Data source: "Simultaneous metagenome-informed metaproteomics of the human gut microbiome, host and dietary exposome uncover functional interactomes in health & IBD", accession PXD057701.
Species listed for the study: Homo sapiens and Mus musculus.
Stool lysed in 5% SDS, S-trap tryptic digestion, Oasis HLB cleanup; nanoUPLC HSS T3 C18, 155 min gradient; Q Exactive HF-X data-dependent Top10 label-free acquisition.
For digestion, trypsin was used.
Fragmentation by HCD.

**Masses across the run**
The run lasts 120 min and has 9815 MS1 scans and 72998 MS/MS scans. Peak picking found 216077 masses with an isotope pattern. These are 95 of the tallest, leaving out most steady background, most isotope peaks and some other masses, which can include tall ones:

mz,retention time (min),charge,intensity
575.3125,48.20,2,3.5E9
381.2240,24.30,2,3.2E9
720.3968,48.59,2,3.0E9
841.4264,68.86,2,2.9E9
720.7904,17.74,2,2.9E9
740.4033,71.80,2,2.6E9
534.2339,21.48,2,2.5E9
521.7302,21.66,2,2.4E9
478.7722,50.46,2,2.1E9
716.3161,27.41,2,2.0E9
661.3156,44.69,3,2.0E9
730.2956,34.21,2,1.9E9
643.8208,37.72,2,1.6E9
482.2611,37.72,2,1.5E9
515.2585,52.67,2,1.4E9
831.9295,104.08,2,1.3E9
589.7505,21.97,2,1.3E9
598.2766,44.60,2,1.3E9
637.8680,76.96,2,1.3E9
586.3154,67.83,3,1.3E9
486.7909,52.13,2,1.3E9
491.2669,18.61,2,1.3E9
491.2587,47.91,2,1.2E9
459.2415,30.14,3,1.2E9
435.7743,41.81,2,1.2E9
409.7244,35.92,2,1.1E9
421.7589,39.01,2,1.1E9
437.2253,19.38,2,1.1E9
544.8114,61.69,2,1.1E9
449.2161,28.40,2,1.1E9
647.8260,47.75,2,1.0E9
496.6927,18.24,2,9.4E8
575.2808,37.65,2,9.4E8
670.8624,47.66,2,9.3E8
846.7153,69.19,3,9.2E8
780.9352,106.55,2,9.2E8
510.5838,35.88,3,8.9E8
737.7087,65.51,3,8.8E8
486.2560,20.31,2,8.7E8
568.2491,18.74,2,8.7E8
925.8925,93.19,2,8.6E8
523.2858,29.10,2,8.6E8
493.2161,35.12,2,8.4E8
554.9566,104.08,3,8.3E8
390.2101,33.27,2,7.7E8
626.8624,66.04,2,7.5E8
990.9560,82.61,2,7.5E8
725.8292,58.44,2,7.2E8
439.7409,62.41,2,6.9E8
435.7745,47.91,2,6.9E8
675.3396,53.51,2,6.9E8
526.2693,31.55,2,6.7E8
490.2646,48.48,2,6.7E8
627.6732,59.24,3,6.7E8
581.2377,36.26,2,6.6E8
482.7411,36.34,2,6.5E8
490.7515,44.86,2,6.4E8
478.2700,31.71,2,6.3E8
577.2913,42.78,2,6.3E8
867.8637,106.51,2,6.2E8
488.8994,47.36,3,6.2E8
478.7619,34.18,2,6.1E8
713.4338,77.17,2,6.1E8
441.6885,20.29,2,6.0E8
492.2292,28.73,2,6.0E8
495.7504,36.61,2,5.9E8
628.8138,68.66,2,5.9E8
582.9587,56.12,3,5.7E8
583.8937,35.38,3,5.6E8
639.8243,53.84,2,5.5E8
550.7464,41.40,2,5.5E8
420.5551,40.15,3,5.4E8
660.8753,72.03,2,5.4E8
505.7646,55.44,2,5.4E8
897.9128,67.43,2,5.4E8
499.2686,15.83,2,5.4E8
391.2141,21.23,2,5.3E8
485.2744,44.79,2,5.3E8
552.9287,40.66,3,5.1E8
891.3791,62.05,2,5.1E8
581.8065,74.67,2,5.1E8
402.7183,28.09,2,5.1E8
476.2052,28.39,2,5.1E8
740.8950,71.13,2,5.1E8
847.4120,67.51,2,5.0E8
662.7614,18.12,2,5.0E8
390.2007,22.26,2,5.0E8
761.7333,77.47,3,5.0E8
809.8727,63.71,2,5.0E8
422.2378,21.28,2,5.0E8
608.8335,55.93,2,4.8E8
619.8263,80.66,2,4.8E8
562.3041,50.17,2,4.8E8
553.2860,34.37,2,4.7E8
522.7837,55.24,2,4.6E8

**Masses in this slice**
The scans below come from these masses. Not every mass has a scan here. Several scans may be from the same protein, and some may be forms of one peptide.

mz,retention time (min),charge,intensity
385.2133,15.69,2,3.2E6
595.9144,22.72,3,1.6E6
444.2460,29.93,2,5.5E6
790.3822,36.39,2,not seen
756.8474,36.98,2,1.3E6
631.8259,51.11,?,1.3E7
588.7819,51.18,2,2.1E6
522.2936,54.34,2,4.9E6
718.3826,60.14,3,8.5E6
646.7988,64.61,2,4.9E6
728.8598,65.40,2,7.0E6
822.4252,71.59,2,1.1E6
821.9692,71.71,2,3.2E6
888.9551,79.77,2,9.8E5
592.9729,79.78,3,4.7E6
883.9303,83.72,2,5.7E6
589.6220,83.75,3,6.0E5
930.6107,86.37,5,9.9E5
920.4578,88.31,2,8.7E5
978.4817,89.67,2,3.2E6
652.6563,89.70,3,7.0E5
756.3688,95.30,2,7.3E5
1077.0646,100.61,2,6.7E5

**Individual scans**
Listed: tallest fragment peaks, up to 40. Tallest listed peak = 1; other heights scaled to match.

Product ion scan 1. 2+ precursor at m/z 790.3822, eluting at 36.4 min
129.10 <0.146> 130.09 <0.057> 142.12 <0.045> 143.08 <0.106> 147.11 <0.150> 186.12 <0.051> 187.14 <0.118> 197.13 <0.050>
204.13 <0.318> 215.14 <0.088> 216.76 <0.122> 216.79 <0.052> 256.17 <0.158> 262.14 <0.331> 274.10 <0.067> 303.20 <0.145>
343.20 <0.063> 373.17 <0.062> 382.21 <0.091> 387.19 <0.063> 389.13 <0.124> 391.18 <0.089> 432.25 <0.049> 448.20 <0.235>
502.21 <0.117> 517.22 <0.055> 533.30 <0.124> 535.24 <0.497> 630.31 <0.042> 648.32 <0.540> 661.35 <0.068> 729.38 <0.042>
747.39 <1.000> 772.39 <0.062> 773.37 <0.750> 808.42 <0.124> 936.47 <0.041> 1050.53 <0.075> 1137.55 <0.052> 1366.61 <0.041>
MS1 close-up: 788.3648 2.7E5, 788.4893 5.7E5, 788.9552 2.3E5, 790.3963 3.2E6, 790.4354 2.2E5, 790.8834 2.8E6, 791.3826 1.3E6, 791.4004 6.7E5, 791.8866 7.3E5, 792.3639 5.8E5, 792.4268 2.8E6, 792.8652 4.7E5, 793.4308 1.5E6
Proposed peptides:
* LTNNSNQFQTEVGK - 0.90
From: Integrin beta-2 (ITGB2, P05107, Homo sapiens)
Fragment ions: y2 at 204.13; y1 at 147.11; y1-H2O at 129.10; y3 at 303.20; y5 at 533.30; y7 at 808.42; a2 at 187.14; b2 at 215.14; y9 at 1050.53; y6 at 661.35; internal TEVG at 387.19; y1-NH3 at 130.09; y10 at 1137.55; y2-H2O at 186.12; b2-H2O at 197.13; y4 at 432.25; y8 at 936.47

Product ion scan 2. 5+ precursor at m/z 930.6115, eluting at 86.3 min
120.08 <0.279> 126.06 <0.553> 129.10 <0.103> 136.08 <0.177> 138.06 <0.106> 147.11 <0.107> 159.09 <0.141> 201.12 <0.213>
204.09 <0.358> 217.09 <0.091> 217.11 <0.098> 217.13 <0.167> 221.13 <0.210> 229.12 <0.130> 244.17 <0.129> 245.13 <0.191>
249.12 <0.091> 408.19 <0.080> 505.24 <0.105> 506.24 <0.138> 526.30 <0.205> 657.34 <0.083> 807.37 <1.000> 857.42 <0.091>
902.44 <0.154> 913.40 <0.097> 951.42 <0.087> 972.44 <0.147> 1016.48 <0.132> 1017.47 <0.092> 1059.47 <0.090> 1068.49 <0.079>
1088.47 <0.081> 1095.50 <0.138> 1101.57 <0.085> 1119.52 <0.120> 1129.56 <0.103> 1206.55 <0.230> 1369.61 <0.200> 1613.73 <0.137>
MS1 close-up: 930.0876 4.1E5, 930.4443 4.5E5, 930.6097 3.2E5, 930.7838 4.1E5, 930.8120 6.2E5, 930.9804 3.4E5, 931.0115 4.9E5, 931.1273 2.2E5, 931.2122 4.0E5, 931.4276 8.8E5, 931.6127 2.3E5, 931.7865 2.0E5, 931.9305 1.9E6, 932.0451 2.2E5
Proposed peptides: no confident match

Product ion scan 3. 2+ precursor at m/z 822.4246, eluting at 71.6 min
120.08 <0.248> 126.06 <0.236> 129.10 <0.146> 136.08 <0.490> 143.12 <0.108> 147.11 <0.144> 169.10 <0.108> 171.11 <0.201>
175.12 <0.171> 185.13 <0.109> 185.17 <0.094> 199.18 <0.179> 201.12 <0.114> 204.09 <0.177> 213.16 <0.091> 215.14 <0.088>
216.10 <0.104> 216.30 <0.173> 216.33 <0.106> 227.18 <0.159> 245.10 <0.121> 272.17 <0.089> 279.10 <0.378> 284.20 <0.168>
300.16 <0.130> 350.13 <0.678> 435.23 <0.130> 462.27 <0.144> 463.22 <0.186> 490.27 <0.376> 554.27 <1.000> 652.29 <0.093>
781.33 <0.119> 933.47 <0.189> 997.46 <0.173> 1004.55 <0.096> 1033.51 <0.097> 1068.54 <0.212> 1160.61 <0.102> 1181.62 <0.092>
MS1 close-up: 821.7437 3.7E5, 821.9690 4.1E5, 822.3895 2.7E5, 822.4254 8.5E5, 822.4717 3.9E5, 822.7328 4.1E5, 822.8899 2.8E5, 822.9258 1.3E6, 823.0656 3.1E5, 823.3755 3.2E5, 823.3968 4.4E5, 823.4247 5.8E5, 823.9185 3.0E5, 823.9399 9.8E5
Proposed peptides:
* YDALITSNLVPM(ox)YK - 0.90
From: Ectonucleotide pyrophosphatase/phosphodiesterase family member 3 (Enpp3, Q6DYE8, Mus musculus)
Fragment ions: y4 at 554.27; b3 at 350.13; Y immonium at 136.08; b2 at 279.10; y4-CH4SO at 490.27; y9 at 1068.54; b4 at 463.22; internal LI-CO at 199.18; internal LI at 227.18; y1-H2O at 129.10; y1 at 147.11; internal DAL at 300.16; a4 at 435.23; internal PM(ox) at 245.10; internal AL at 185.13; y9-CH4SO at 1004.55; internal LV-CO at 185.17; y10 at 1181.62; internal LV at 213.16; internal IT at 215.14

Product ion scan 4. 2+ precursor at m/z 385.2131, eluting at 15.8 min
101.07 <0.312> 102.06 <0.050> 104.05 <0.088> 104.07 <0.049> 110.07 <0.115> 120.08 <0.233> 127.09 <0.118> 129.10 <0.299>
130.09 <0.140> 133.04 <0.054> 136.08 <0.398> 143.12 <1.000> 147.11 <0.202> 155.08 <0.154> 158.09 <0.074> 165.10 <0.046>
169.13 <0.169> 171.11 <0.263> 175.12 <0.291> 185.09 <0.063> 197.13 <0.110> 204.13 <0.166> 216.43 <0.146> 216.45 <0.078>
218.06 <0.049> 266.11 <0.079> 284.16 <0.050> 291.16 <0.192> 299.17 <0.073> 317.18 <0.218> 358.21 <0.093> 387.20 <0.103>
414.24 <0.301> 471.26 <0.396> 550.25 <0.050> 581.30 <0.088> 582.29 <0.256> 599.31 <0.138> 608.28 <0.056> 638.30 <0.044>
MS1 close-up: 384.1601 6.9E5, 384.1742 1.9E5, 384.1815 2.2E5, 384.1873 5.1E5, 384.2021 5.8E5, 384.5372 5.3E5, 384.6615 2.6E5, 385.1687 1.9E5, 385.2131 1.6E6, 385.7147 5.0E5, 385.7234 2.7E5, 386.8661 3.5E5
Proposed peptides:
* GLQGPP(ox)GK - 0.90
From: Mannose-binding protein C (Mbl2, P41317, Mus musculus) (or a close relative)
Fragment ions: a2 at 143.12; y5 at 471.26; Q immonium at 101.07; y4 at 414.24; y1-H2O at 129.10; b2 at 171.11; y6-NH3 at 582.29; y3 at 317.18; y1 at 147.11; y2 at 204.13; internal GP at 155.08; y1-NH3 at 130.09; y6 at 599.31; internal GP-CO at 127.09; b3 at 299.17

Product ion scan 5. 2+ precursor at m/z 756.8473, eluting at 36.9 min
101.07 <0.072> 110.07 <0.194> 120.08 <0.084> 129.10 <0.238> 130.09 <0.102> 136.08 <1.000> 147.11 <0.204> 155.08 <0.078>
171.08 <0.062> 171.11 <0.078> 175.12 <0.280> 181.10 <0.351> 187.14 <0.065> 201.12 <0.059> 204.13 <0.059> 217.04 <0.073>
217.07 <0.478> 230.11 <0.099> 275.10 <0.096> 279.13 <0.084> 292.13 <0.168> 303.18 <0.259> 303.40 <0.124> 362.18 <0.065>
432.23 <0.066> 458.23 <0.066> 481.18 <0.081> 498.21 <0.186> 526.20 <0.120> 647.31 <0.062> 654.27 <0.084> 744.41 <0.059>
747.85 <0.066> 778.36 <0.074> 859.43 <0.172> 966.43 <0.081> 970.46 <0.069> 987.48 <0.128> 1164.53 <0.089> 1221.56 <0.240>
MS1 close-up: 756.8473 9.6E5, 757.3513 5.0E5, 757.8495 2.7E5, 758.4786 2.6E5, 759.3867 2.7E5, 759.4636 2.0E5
Proposed peptides:
* YQGPTSTMNTGPMK - 0.99
From: MAM and LDL-receptor class A domain-containing protein 1 (Malrd1, A2AJX4, Mus musculus)
Fragment ions: Y immonium at 136.08; y12 at 1221.56; y1-H2O at 129.10; y1 at 147.11; b2 at 292.13; y1-NH3 at 130.09; b2-NH3 at 275.10; y11 at 1164.53; y9 at 966.43; y7 at 778.36; Q immonium at 101.07; precursor-H2O 2+ at 747.85; y4 at 432.23; y6 at 647.31

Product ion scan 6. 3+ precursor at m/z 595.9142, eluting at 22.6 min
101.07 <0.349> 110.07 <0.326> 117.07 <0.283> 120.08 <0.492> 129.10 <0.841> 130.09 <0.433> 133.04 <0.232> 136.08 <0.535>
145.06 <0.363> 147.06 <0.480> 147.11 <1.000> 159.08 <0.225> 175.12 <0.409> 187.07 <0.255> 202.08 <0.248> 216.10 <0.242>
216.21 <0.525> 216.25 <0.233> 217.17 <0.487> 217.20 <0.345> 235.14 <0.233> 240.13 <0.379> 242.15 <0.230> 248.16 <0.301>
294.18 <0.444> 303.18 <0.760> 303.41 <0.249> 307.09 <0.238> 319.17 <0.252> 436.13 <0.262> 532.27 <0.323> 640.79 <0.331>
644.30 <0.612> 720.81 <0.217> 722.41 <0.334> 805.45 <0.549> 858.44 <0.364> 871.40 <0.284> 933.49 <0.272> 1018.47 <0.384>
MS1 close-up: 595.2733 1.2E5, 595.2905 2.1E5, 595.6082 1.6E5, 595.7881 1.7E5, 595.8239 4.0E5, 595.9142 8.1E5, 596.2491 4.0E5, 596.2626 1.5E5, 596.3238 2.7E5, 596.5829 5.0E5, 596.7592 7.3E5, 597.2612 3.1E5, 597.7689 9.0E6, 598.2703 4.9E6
Proposed peptides:
* GSSNC(cam)GGGTHGYNNEFK - 0.90
From: Ectonucleotide pyrophosphatase/phosphodiesterase family member 3 (Enpp3, Q6DYE8, Mus musculus)
Fragment ions: y1 at 147.11; y1-H2O at 129.10; Y immonium at 136.08; F immonium at 120.08; y2 at 294.18; y1-NH3 at 130.09; b2 at 145.06; y12 2+ at 640.79; H immonium at 110.07; y7 at 871.40; a2 at 117.07; internal GGT at 216.10; C(cam) immonium at 133.04; y13 2+ at 720.81

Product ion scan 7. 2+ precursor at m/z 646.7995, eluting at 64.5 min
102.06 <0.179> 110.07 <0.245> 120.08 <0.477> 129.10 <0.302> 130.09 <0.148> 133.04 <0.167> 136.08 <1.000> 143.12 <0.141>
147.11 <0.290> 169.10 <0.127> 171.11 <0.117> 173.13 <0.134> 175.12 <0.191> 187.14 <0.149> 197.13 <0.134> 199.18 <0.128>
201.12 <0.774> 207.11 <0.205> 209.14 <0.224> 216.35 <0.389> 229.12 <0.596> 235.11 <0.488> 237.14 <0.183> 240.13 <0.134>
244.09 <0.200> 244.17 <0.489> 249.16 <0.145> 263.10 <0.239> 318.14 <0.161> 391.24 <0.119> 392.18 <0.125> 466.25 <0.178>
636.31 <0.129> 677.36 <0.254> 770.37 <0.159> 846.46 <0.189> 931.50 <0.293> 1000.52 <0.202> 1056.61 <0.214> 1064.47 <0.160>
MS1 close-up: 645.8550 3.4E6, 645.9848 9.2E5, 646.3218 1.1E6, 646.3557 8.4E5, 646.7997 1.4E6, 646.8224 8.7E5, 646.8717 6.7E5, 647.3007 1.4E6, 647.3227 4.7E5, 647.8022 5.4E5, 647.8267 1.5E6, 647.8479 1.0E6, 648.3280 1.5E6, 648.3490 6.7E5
Proposed peptides:
* VEYMTDYFPK - 0.99
From: Ectonucleotide pyrophosphatase/phosphodiesterase family member 3 (Enpp3, Q6DYE8, Mus musculus)
Fragment ions: Y immonium at 136.08; a2 at 201.12; b2 at 229.12; y2 at 244.17; F immonium at 120.08; y1-H2O at 129.10; y1 at 147.11; E immonium at 102.06; y8 at 1064.47; y6 at 770.37; y1-NH3 at 130.09; b3 at 392.18; y3 at 391.24

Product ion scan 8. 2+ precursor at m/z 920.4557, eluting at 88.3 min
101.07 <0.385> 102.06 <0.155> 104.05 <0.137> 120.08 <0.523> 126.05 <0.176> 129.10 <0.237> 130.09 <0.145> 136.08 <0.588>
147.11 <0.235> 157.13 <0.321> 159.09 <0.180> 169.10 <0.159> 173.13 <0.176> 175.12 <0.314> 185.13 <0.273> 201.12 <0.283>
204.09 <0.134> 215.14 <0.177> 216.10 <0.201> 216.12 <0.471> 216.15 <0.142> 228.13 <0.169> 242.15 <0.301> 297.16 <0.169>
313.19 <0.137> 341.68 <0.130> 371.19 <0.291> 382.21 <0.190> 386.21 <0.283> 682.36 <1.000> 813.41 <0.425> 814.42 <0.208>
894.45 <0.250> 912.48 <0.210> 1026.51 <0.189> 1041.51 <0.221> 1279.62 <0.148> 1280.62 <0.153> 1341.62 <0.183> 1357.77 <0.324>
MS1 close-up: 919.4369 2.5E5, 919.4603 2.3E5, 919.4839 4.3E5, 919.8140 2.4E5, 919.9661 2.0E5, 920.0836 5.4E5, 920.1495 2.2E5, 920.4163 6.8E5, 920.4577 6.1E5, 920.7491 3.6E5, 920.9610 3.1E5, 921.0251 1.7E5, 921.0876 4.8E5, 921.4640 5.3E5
Proposed peptides:
* ALQSVDNAFGMLM(ox)EGLK - 0.55
* ALQSVDNAFGM(ox)LMEGLK - 0.30
From: Ectonucleotide pyrophosphatase/phosphodiesterase family member 3 (Enpp3, Q6DYE8, Mus musculus)
Fragment ions (first sequence): F immonium at 120.08; Q immonium at 101.07; a2 at 157.13; b2 at 185.13; y8 at 894.45; y1-H2O at 129.10; y1 at 147.11; y9 at 1041.51; b4-H2O at 382.21; y12 at 1341.62; E immonium at 102.06; y1-NH3 at 130.09; M immonium at 104.05; b3 at 313.19

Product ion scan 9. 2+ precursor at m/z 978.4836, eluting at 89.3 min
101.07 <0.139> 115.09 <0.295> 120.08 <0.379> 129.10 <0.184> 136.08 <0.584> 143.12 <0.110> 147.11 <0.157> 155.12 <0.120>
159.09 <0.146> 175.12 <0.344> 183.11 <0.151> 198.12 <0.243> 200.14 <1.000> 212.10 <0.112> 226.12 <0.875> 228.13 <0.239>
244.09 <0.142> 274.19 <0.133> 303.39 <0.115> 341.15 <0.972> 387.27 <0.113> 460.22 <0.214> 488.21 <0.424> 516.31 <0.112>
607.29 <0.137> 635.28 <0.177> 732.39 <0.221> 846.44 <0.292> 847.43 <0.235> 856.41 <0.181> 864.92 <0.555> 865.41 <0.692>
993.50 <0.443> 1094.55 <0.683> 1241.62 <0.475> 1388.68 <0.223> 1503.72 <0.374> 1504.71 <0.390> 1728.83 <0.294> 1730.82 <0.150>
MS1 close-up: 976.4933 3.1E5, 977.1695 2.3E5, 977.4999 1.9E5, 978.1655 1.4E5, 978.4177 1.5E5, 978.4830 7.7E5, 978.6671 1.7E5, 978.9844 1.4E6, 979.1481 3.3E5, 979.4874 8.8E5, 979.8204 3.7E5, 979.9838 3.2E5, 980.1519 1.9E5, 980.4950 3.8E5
Proposed peptides:
* NIPQDFFTFNSEEIVR - 0.99
From: Ectonucleotide pyrophosphatase/phosphodiesterase family member 3 (Enpp3, Q6DYE8, Mus musculus)
Fragment ions: a2 at 200.14; internal PQD at 341.15; internal PQ at 226.12; y14 2+ 13C at 865.41; y9 at 1094.55; y14 2+ at 864.92; y10 at 1241.62; y8 at 993.50; internal PQDF at 488.21; y12 13C at 1504.71; F immonium at 120.08; y12 at 1503.72; y1 at 175.12; y14 at 1728.83; y7 at 846.44; internal PQ-CO at 198.12; b2 at 228.13; y11 at 1388.68; y6 at 732.39; y14-NH3 2+ at 856.41; internal PQDFF at 635.28; internal QD at 244.09; Q immonium at 101.07; y2 at 274.19; y3 at 387.27; y4 at 516.31

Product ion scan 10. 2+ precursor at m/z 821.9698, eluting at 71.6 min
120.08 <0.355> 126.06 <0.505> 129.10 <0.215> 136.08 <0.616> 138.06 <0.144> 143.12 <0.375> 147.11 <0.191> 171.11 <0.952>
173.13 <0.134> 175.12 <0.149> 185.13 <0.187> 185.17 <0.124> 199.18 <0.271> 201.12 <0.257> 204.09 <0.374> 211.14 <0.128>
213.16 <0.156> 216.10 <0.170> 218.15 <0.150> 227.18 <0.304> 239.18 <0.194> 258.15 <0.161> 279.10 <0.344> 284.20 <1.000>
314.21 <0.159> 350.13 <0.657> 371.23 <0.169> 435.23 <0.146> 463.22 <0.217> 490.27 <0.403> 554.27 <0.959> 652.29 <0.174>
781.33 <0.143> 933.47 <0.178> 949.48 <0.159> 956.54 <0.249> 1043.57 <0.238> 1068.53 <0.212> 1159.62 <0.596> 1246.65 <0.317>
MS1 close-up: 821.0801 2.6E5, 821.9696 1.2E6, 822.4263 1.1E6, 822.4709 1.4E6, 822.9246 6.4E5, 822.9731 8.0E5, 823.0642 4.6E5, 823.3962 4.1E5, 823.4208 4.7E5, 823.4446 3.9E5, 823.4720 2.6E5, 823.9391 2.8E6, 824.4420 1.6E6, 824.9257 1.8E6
Proposed peptides:
* AVLLSPILN(hexnac)ATEAK - 0.75
* AVLLSPILNAT(hexnac)EAK - 0.10
From: MAM and LDL-receptor class A domain-containing protein 1 (Malrd1, A2AJX4, Mus musculus)
Fragment ions (first sequence): b3 at 284.20; b2 at 171.11; y9 at 1159.62; a2 at 143.12; y10 at 1246.65; y2-NH3 at 201.12; y1-H2O at 129.10; y1 at 147.11; internal LLS at 314.21; y7 at 949.48; y2 at 218.15

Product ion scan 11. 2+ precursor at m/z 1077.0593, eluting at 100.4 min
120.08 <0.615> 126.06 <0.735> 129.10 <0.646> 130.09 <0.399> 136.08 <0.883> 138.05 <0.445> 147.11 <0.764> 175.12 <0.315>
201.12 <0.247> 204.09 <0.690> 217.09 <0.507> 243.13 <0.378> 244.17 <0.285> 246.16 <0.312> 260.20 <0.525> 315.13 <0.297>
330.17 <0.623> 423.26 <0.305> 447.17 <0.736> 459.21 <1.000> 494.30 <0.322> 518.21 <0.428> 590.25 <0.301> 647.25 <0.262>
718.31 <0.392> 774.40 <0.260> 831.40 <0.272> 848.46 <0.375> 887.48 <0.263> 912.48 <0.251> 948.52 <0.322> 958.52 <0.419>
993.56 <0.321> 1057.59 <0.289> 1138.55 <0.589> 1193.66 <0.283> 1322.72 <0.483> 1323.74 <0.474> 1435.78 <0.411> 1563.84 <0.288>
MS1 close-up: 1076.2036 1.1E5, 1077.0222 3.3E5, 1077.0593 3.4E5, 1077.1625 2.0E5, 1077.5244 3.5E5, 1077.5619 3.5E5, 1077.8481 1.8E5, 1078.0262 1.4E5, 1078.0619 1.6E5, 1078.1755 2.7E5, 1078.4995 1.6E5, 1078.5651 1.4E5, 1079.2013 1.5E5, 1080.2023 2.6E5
Proposed peptides:
* TDLEMQIESLKEELAYLK - 0.99
From: Keratin, type I cytoskeletal 19 (Krt19, P19001, Mus musculus) (or a close relative)
Fragment ions: b4 at 459.21; Y immonium at 136.08; y1 at 147.11; y1-H2O at 129.10; b3 at 330.17; y2 at 260.20; y11 at 1322.72; y12 at 1435.78; y1-NH3 at 130.09; b6 at 718.31; internal LE at 243.13; y4 at 494.30; y8 at 993.56; y3 at 423.26; b5 at 590.25; y13 at 1563.84; y10 at 1193.66; b7 at 831.40; y15 2+ at 912.48; internal SL at 201.12

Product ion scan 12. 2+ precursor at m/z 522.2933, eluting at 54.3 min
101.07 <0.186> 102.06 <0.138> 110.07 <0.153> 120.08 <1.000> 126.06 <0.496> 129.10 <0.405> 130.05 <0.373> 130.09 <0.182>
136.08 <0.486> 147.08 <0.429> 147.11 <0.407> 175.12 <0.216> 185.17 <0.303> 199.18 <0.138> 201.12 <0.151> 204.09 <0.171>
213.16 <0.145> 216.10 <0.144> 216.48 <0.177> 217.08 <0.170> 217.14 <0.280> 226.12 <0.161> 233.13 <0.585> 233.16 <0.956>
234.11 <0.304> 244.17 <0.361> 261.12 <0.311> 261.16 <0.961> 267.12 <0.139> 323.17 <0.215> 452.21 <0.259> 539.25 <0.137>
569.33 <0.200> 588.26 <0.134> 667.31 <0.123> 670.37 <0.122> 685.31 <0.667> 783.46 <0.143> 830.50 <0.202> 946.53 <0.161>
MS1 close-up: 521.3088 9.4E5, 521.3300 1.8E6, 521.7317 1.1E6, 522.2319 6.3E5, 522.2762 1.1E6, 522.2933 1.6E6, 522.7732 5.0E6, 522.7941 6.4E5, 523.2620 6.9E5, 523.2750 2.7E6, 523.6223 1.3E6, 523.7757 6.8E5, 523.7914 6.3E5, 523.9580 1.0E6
Proposed peptides:
* PYLTPDLPK - 0.99
From: Ectonucleotide pyrophosphatase/phosphodiesterase family member 3 (Enpp3, Q6DYE8, Mus musculus)
Fragment ions: a2 at 233.13; Y immonium at 136.08; y1 at 147.11; y1-H2O at 129.10; y2 at 244.17; b2 at 261.12; y5 at 569.33; y1-NH3 at 130.09; y8 at 946.53; y7 at 783.46; y6 at 670.37

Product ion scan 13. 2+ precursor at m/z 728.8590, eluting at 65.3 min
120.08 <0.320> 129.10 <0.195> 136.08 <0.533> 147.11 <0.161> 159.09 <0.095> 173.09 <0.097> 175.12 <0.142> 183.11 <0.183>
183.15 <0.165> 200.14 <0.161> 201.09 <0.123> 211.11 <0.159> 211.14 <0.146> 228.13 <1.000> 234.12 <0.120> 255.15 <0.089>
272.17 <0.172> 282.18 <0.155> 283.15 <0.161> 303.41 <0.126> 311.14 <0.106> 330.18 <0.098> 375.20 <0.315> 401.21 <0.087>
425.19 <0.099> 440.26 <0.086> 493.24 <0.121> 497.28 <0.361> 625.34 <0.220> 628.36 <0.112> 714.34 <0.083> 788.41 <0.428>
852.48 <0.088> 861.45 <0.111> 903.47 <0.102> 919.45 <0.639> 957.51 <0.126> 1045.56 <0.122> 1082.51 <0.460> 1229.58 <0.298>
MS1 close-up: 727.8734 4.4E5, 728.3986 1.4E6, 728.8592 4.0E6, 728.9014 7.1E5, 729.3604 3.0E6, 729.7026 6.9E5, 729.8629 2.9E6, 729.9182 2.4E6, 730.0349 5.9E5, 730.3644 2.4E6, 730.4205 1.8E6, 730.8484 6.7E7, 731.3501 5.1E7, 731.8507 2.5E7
Proposed peptides:
* INFYMYQGPAPR - 0.99
From: Ectonucleotide pyrophosphatase/phosphodiesterase family member 3 (Enpp3, Q6DYE8, Mus musculus)
Fragment ions: b2 at 228.13; y8 at 919.45; Y immonium at 136.08; y9 at 1082.51; y7 at 788.41; y5 at 497.28; F immonium at 120.08; b3 at 375.20; y10 at 1229.58; y6 at 625.34; y2 at 272.17; internal FY-CO at 283.15; a2 at 200.14; b2-NH3 at 211.11; y1 at 175.12; internal FY at 311.14; internal NFY at 425.19; y2-NH3 at 255.15; y4 at 440.26

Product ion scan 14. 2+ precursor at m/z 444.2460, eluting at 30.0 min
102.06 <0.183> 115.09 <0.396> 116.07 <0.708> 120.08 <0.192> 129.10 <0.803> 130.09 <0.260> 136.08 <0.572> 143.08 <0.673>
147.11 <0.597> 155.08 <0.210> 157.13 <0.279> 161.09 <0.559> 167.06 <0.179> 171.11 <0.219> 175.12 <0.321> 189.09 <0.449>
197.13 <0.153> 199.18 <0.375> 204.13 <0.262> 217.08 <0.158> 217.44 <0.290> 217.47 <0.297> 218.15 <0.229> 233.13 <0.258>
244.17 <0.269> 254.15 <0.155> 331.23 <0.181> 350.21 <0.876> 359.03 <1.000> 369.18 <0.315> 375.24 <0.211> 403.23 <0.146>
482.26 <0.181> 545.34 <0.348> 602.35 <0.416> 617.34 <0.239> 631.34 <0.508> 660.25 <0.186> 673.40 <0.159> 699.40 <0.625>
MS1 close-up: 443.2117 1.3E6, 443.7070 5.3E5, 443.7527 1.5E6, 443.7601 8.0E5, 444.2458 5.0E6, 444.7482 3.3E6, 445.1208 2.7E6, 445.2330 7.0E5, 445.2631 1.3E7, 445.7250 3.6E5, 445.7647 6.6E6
Proposed peptides:
* STPGVDLAK - 0.99
From: Keratin, type I cytoskeletal 19 (Krt19, P19001, Mus musculus) (or a close relative)
Fragment ions: y7 2+ at 350.21; y1-H2O at 129.10; y7 at 699.40; y1 at 147.11; a2 at 161.09; b2 at 189.09; y6 at 602.35; internal PGVD at 369.18; y1-NH3 at 130.09; y2 at 218.15; y3 at 331.23; internal PGVDL at 482.26; internal PGV at 254.15

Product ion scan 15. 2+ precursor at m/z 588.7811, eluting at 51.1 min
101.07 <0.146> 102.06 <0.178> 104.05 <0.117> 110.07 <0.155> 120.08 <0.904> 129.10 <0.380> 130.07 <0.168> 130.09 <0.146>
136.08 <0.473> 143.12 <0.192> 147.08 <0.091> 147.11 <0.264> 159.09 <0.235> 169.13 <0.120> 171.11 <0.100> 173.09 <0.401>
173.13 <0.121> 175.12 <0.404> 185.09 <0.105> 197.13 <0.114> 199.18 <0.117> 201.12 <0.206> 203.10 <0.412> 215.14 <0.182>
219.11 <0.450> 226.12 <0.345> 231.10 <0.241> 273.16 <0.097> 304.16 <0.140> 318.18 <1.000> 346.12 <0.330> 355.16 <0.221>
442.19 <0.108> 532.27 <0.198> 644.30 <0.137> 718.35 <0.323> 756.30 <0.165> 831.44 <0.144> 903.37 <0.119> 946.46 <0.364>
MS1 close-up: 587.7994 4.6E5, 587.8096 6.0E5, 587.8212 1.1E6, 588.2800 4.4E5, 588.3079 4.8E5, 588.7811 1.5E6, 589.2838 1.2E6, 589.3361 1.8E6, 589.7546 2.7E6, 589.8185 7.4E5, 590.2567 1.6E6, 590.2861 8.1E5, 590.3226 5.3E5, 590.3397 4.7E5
Proposed peptides:
* TEDLWVEER - 0.99
From: Ectonucleotide pyrophosphatase/phosphodiesterase family member 3 (Enpp3, Q6DYE8, Mus musculus)
Fragment ions: a2 at 203.10; y1 at 175.12; y7 at 946.46; b3 at 346.12; y5 at 718.35; b2 at 231.10; W immonium at 159.09; y4 at 532.27; E immonium at 102.06; y6 at 831.44; y2 at 304.16

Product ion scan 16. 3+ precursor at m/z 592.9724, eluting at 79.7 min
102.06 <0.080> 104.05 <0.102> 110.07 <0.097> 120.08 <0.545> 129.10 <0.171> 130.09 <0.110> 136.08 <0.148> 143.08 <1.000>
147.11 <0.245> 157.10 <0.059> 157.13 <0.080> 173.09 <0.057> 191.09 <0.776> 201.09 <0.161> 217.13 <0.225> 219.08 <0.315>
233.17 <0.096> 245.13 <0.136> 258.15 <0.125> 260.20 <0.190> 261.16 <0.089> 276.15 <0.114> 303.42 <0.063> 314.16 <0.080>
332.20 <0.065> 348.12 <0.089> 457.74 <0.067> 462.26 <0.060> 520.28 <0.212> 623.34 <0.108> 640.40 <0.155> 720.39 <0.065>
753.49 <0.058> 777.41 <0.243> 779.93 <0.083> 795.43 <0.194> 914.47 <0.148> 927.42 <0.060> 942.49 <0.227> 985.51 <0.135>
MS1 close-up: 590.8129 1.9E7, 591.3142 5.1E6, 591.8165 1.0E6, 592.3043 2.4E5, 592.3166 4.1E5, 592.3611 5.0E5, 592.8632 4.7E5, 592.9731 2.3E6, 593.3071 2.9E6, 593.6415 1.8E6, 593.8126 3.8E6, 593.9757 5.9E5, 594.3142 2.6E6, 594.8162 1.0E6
Proposed peptides:
* SMEAIFLAHGPSFIEK - 0.99
From: Ectonucleotide pyrophosphatase/phosphodiesterase family member 3 (Enpp3, Q6DYE8, Mus musculus)
Fragment ions: a2 at 191.09; F immonium at 120.08; b2 at 219.08; y1 at 147.11; y7 at 777.41; y1-H2O at 129.10; internal EA at 201.09; y8 at 914.47; y9 at 985.51; y2-H2O at 258.15; y2 at 276.15; y1-NH3 at 130.09; y5 at 623.34; M immonium at 104.05; H immonium at 110.07; internal IF-CO at 233.17; b3 at 348.12; internal IF at 261.16; y14 2+ at 779.93; E immonium at 102.06; y8 2+ at 457.74; internal AIF at 332.20; y6 at 720.39; internal EA-CO at 173.09
Another precursor seems to contribute: FPFGYISDLK, charge 2, m/z 593.81; its peaks: b2 at 245.13; y2 at 260.20; y4 at 462.26; y7 at 795.43; b8 at 927.42; y8 at 942.49

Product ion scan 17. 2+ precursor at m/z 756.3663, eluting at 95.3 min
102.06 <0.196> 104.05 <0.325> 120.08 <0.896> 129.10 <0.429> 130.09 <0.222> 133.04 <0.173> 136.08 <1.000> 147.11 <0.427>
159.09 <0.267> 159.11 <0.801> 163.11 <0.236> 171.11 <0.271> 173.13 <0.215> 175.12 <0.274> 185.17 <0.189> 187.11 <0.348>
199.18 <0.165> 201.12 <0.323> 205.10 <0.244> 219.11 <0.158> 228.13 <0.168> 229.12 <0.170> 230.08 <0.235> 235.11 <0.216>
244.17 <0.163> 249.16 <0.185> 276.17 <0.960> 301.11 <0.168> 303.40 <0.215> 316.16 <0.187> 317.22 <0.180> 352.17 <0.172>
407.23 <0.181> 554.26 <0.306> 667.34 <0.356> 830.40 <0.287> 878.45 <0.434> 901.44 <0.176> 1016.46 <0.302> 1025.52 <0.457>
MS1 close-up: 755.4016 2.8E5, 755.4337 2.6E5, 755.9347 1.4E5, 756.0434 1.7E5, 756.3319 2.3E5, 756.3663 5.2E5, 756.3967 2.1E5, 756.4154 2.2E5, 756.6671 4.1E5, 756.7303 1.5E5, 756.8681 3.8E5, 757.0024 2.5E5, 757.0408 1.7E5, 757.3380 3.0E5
Proposed peptides:
* SVDNAFGMLMEGLK - 0.85
From: Ectonucleotide pyrophosphatase/phosphodiesterase family member 3 (Enpp3, Q6DYE8, Mus musculus)
Fragment ions: F immonium at 120.08; a2 at 159.11; y9 at 1025.52; y8 at 878.45; y1-H2O at 129.10; y1 at 147.11; b2 at 187.11; M immonium at 104.05; y1-NH3 at 130.09; E immonium at 102.06; y3 at 317.22; internal DNA at 301.11

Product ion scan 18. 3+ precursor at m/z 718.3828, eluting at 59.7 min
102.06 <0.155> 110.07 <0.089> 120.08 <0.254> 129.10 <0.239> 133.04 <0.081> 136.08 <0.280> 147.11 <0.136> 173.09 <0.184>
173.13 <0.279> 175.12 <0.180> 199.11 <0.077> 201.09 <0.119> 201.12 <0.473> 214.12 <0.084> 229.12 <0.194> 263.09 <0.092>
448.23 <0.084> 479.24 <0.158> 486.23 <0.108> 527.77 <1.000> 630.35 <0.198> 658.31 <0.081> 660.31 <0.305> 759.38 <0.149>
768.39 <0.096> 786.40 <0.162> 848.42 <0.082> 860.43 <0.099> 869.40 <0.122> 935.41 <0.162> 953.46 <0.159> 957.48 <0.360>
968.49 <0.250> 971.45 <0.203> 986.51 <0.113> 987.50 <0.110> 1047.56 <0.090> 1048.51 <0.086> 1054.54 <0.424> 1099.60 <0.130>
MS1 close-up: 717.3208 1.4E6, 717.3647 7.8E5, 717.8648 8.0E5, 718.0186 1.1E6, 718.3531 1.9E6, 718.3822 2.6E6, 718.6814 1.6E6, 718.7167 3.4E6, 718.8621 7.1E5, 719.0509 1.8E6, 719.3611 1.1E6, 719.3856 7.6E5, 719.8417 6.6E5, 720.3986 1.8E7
Proposed peptides:
* TVLKPGDTSSLPPTVPDC(cam)LR - 0.90
From: Ectonucleotide pyrophosphatase/phosphodiesterase family member 3 (Enpp3, Q6DYE8, Mus musculus)
Fragment ions: y9 2+ at 527.77; b2 at 201.12; y9 at 1054.54; y8 at 957.48; y5 at 660.31; a2 at 173.13; y1 at 175.12; y8 2+ at 479.24; y6 at 759.38; b11 at 1099.60; b10 at 986.51; y7 at 860.43; y3 at 448.23; C(cam) immonium at 133.04; internal PT at 199.11

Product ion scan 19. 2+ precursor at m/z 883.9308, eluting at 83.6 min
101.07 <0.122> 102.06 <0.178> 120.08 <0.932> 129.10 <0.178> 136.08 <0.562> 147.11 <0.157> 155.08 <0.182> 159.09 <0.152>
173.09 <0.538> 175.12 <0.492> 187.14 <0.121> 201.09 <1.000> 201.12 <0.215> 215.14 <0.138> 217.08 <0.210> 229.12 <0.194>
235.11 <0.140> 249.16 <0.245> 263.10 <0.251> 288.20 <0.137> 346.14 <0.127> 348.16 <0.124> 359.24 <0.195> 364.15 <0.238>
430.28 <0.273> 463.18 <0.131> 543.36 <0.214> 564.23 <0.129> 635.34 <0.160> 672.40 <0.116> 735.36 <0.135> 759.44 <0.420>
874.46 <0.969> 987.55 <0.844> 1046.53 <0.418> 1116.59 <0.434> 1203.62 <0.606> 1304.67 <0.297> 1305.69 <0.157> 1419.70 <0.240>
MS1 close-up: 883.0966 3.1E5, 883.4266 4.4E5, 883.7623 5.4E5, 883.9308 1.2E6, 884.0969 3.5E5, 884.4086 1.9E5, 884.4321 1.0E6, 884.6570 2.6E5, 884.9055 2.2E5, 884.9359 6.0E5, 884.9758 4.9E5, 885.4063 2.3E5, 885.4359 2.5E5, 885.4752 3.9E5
Proposed peptides:
* AEFDTSEIDSEIAALR - 0.99
From: Mannose-binding protein C (Mbl2, P41317, Mus musculus)
Fragment ions: b2 at 201.09; y8 at 874.46; F immonium at 120.08; y9 at 987.55; y11 at 1203.62; a2 at 173.09; y1 at 175.12; y10 at 1116.59; y7 at 759.44; y12 at 1304.67; y4 at 430.28; internal FD at 263.10; y13 at 1419.70; internal FDT at 364.15; internal ID-CO at 201.12; y5 at 543.36; internal DT at 217.08; y3 at 359.24; internal ID at 229.12; E immonium at 102.06; internal FD-CO at 235.11; y2 at 288.20; b4 at 463.18; b5 at 564.23; internal FDT-H2O at 346.14; b3 at 348.16; y6 at 672.40

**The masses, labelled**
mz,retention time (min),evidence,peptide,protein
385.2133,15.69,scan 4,GLQGPP(ox)GK,Mbl2 (or a close relative)
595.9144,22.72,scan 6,GSSNC(cam)GGGTHGYNNEFK,Enpp3
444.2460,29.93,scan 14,STPGVDLAK,Krt19 (or a close relative)
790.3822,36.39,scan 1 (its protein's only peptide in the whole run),LTNNSNQFQTEVGK,ITGB2 (rests on one peptide)
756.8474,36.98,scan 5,YQGPTSTMNTGPMK,Malrd1
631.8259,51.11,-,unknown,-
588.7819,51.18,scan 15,TEDLWVEER,Enpp3
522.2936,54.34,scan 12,PYLTPDLPK,Enpp3
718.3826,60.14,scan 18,TVLKPGDTSSLPPTVPDC(cam)LR,Enpp3
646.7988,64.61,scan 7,VEYMTDYFPK,Enpp3
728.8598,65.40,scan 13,INFYMYQGPAPR,Enpp3
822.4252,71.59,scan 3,YDALITSNLVPM(ox)YK,Enpp3
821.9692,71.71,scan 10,AVLLSPILN(hexnac)ATEAK (site uncertain),Malrd1
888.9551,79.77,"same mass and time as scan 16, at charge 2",SMEAIFLAHGPSFIEK,Enpp3
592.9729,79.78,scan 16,SMEAIFLAHGPSFIEK,Enpp3
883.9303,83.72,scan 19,AEFDTSEIDSEIAALR,Mbl2
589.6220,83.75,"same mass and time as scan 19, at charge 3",AEFDTSEIDSEIAALR,Mbl2
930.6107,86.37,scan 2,unknown,-
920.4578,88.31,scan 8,ALQSVDNAFGMLM(ox)EGLK (site uncertain),Enpp3
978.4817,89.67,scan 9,NIPQDFFTFNSEEIVR,Enpp3
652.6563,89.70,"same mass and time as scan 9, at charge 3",NIPQDFFTFNSEEIVR,Enpp3
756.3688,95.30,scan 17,SVDNAFGMLMEGLK,Enpp3
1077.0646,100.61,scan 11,TDLEMQIESLKEELAYLK,Krt19 (or a close relative)

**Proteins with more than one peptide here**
- Scans 3, 6, 7, 8, 9, 12, 13, 15, 16, 17 and 18: 11 peptides of Ectonucleotide pyrophosphatase/phosphodiesterase family member 3 (Enpp3, Q6DYE8, Mus musculus). These scans cover residues 341-357, 383-404, 409-424, 437-445, 473-505, 647-666, 705-718 and 822-830 of its 874 residues.
- Scans 4 and 19: 2 peptides of Mannose-binding protein C (Mbl2, P41317, Mus musculus). These scans cover residues 64-71 and 97-112 of its 244 residues. 1 of the peptides could also come from a close relative.
- Scans 5 and 10: 2 peptides of MAM and LDL-receptor class A domain-containing protein 1 (Malrd1, A2AJX4, Mus musculus). These scans cover residues 853-866 and 892-905 of its 2123 residues.
- Scans 11 and 14: 2 peptides of Keratin, type I cytoskeletal 19 (Krt19, P19001, Mus musculus). These scans cover residues 201-218 and 242-250 of its 403 residues.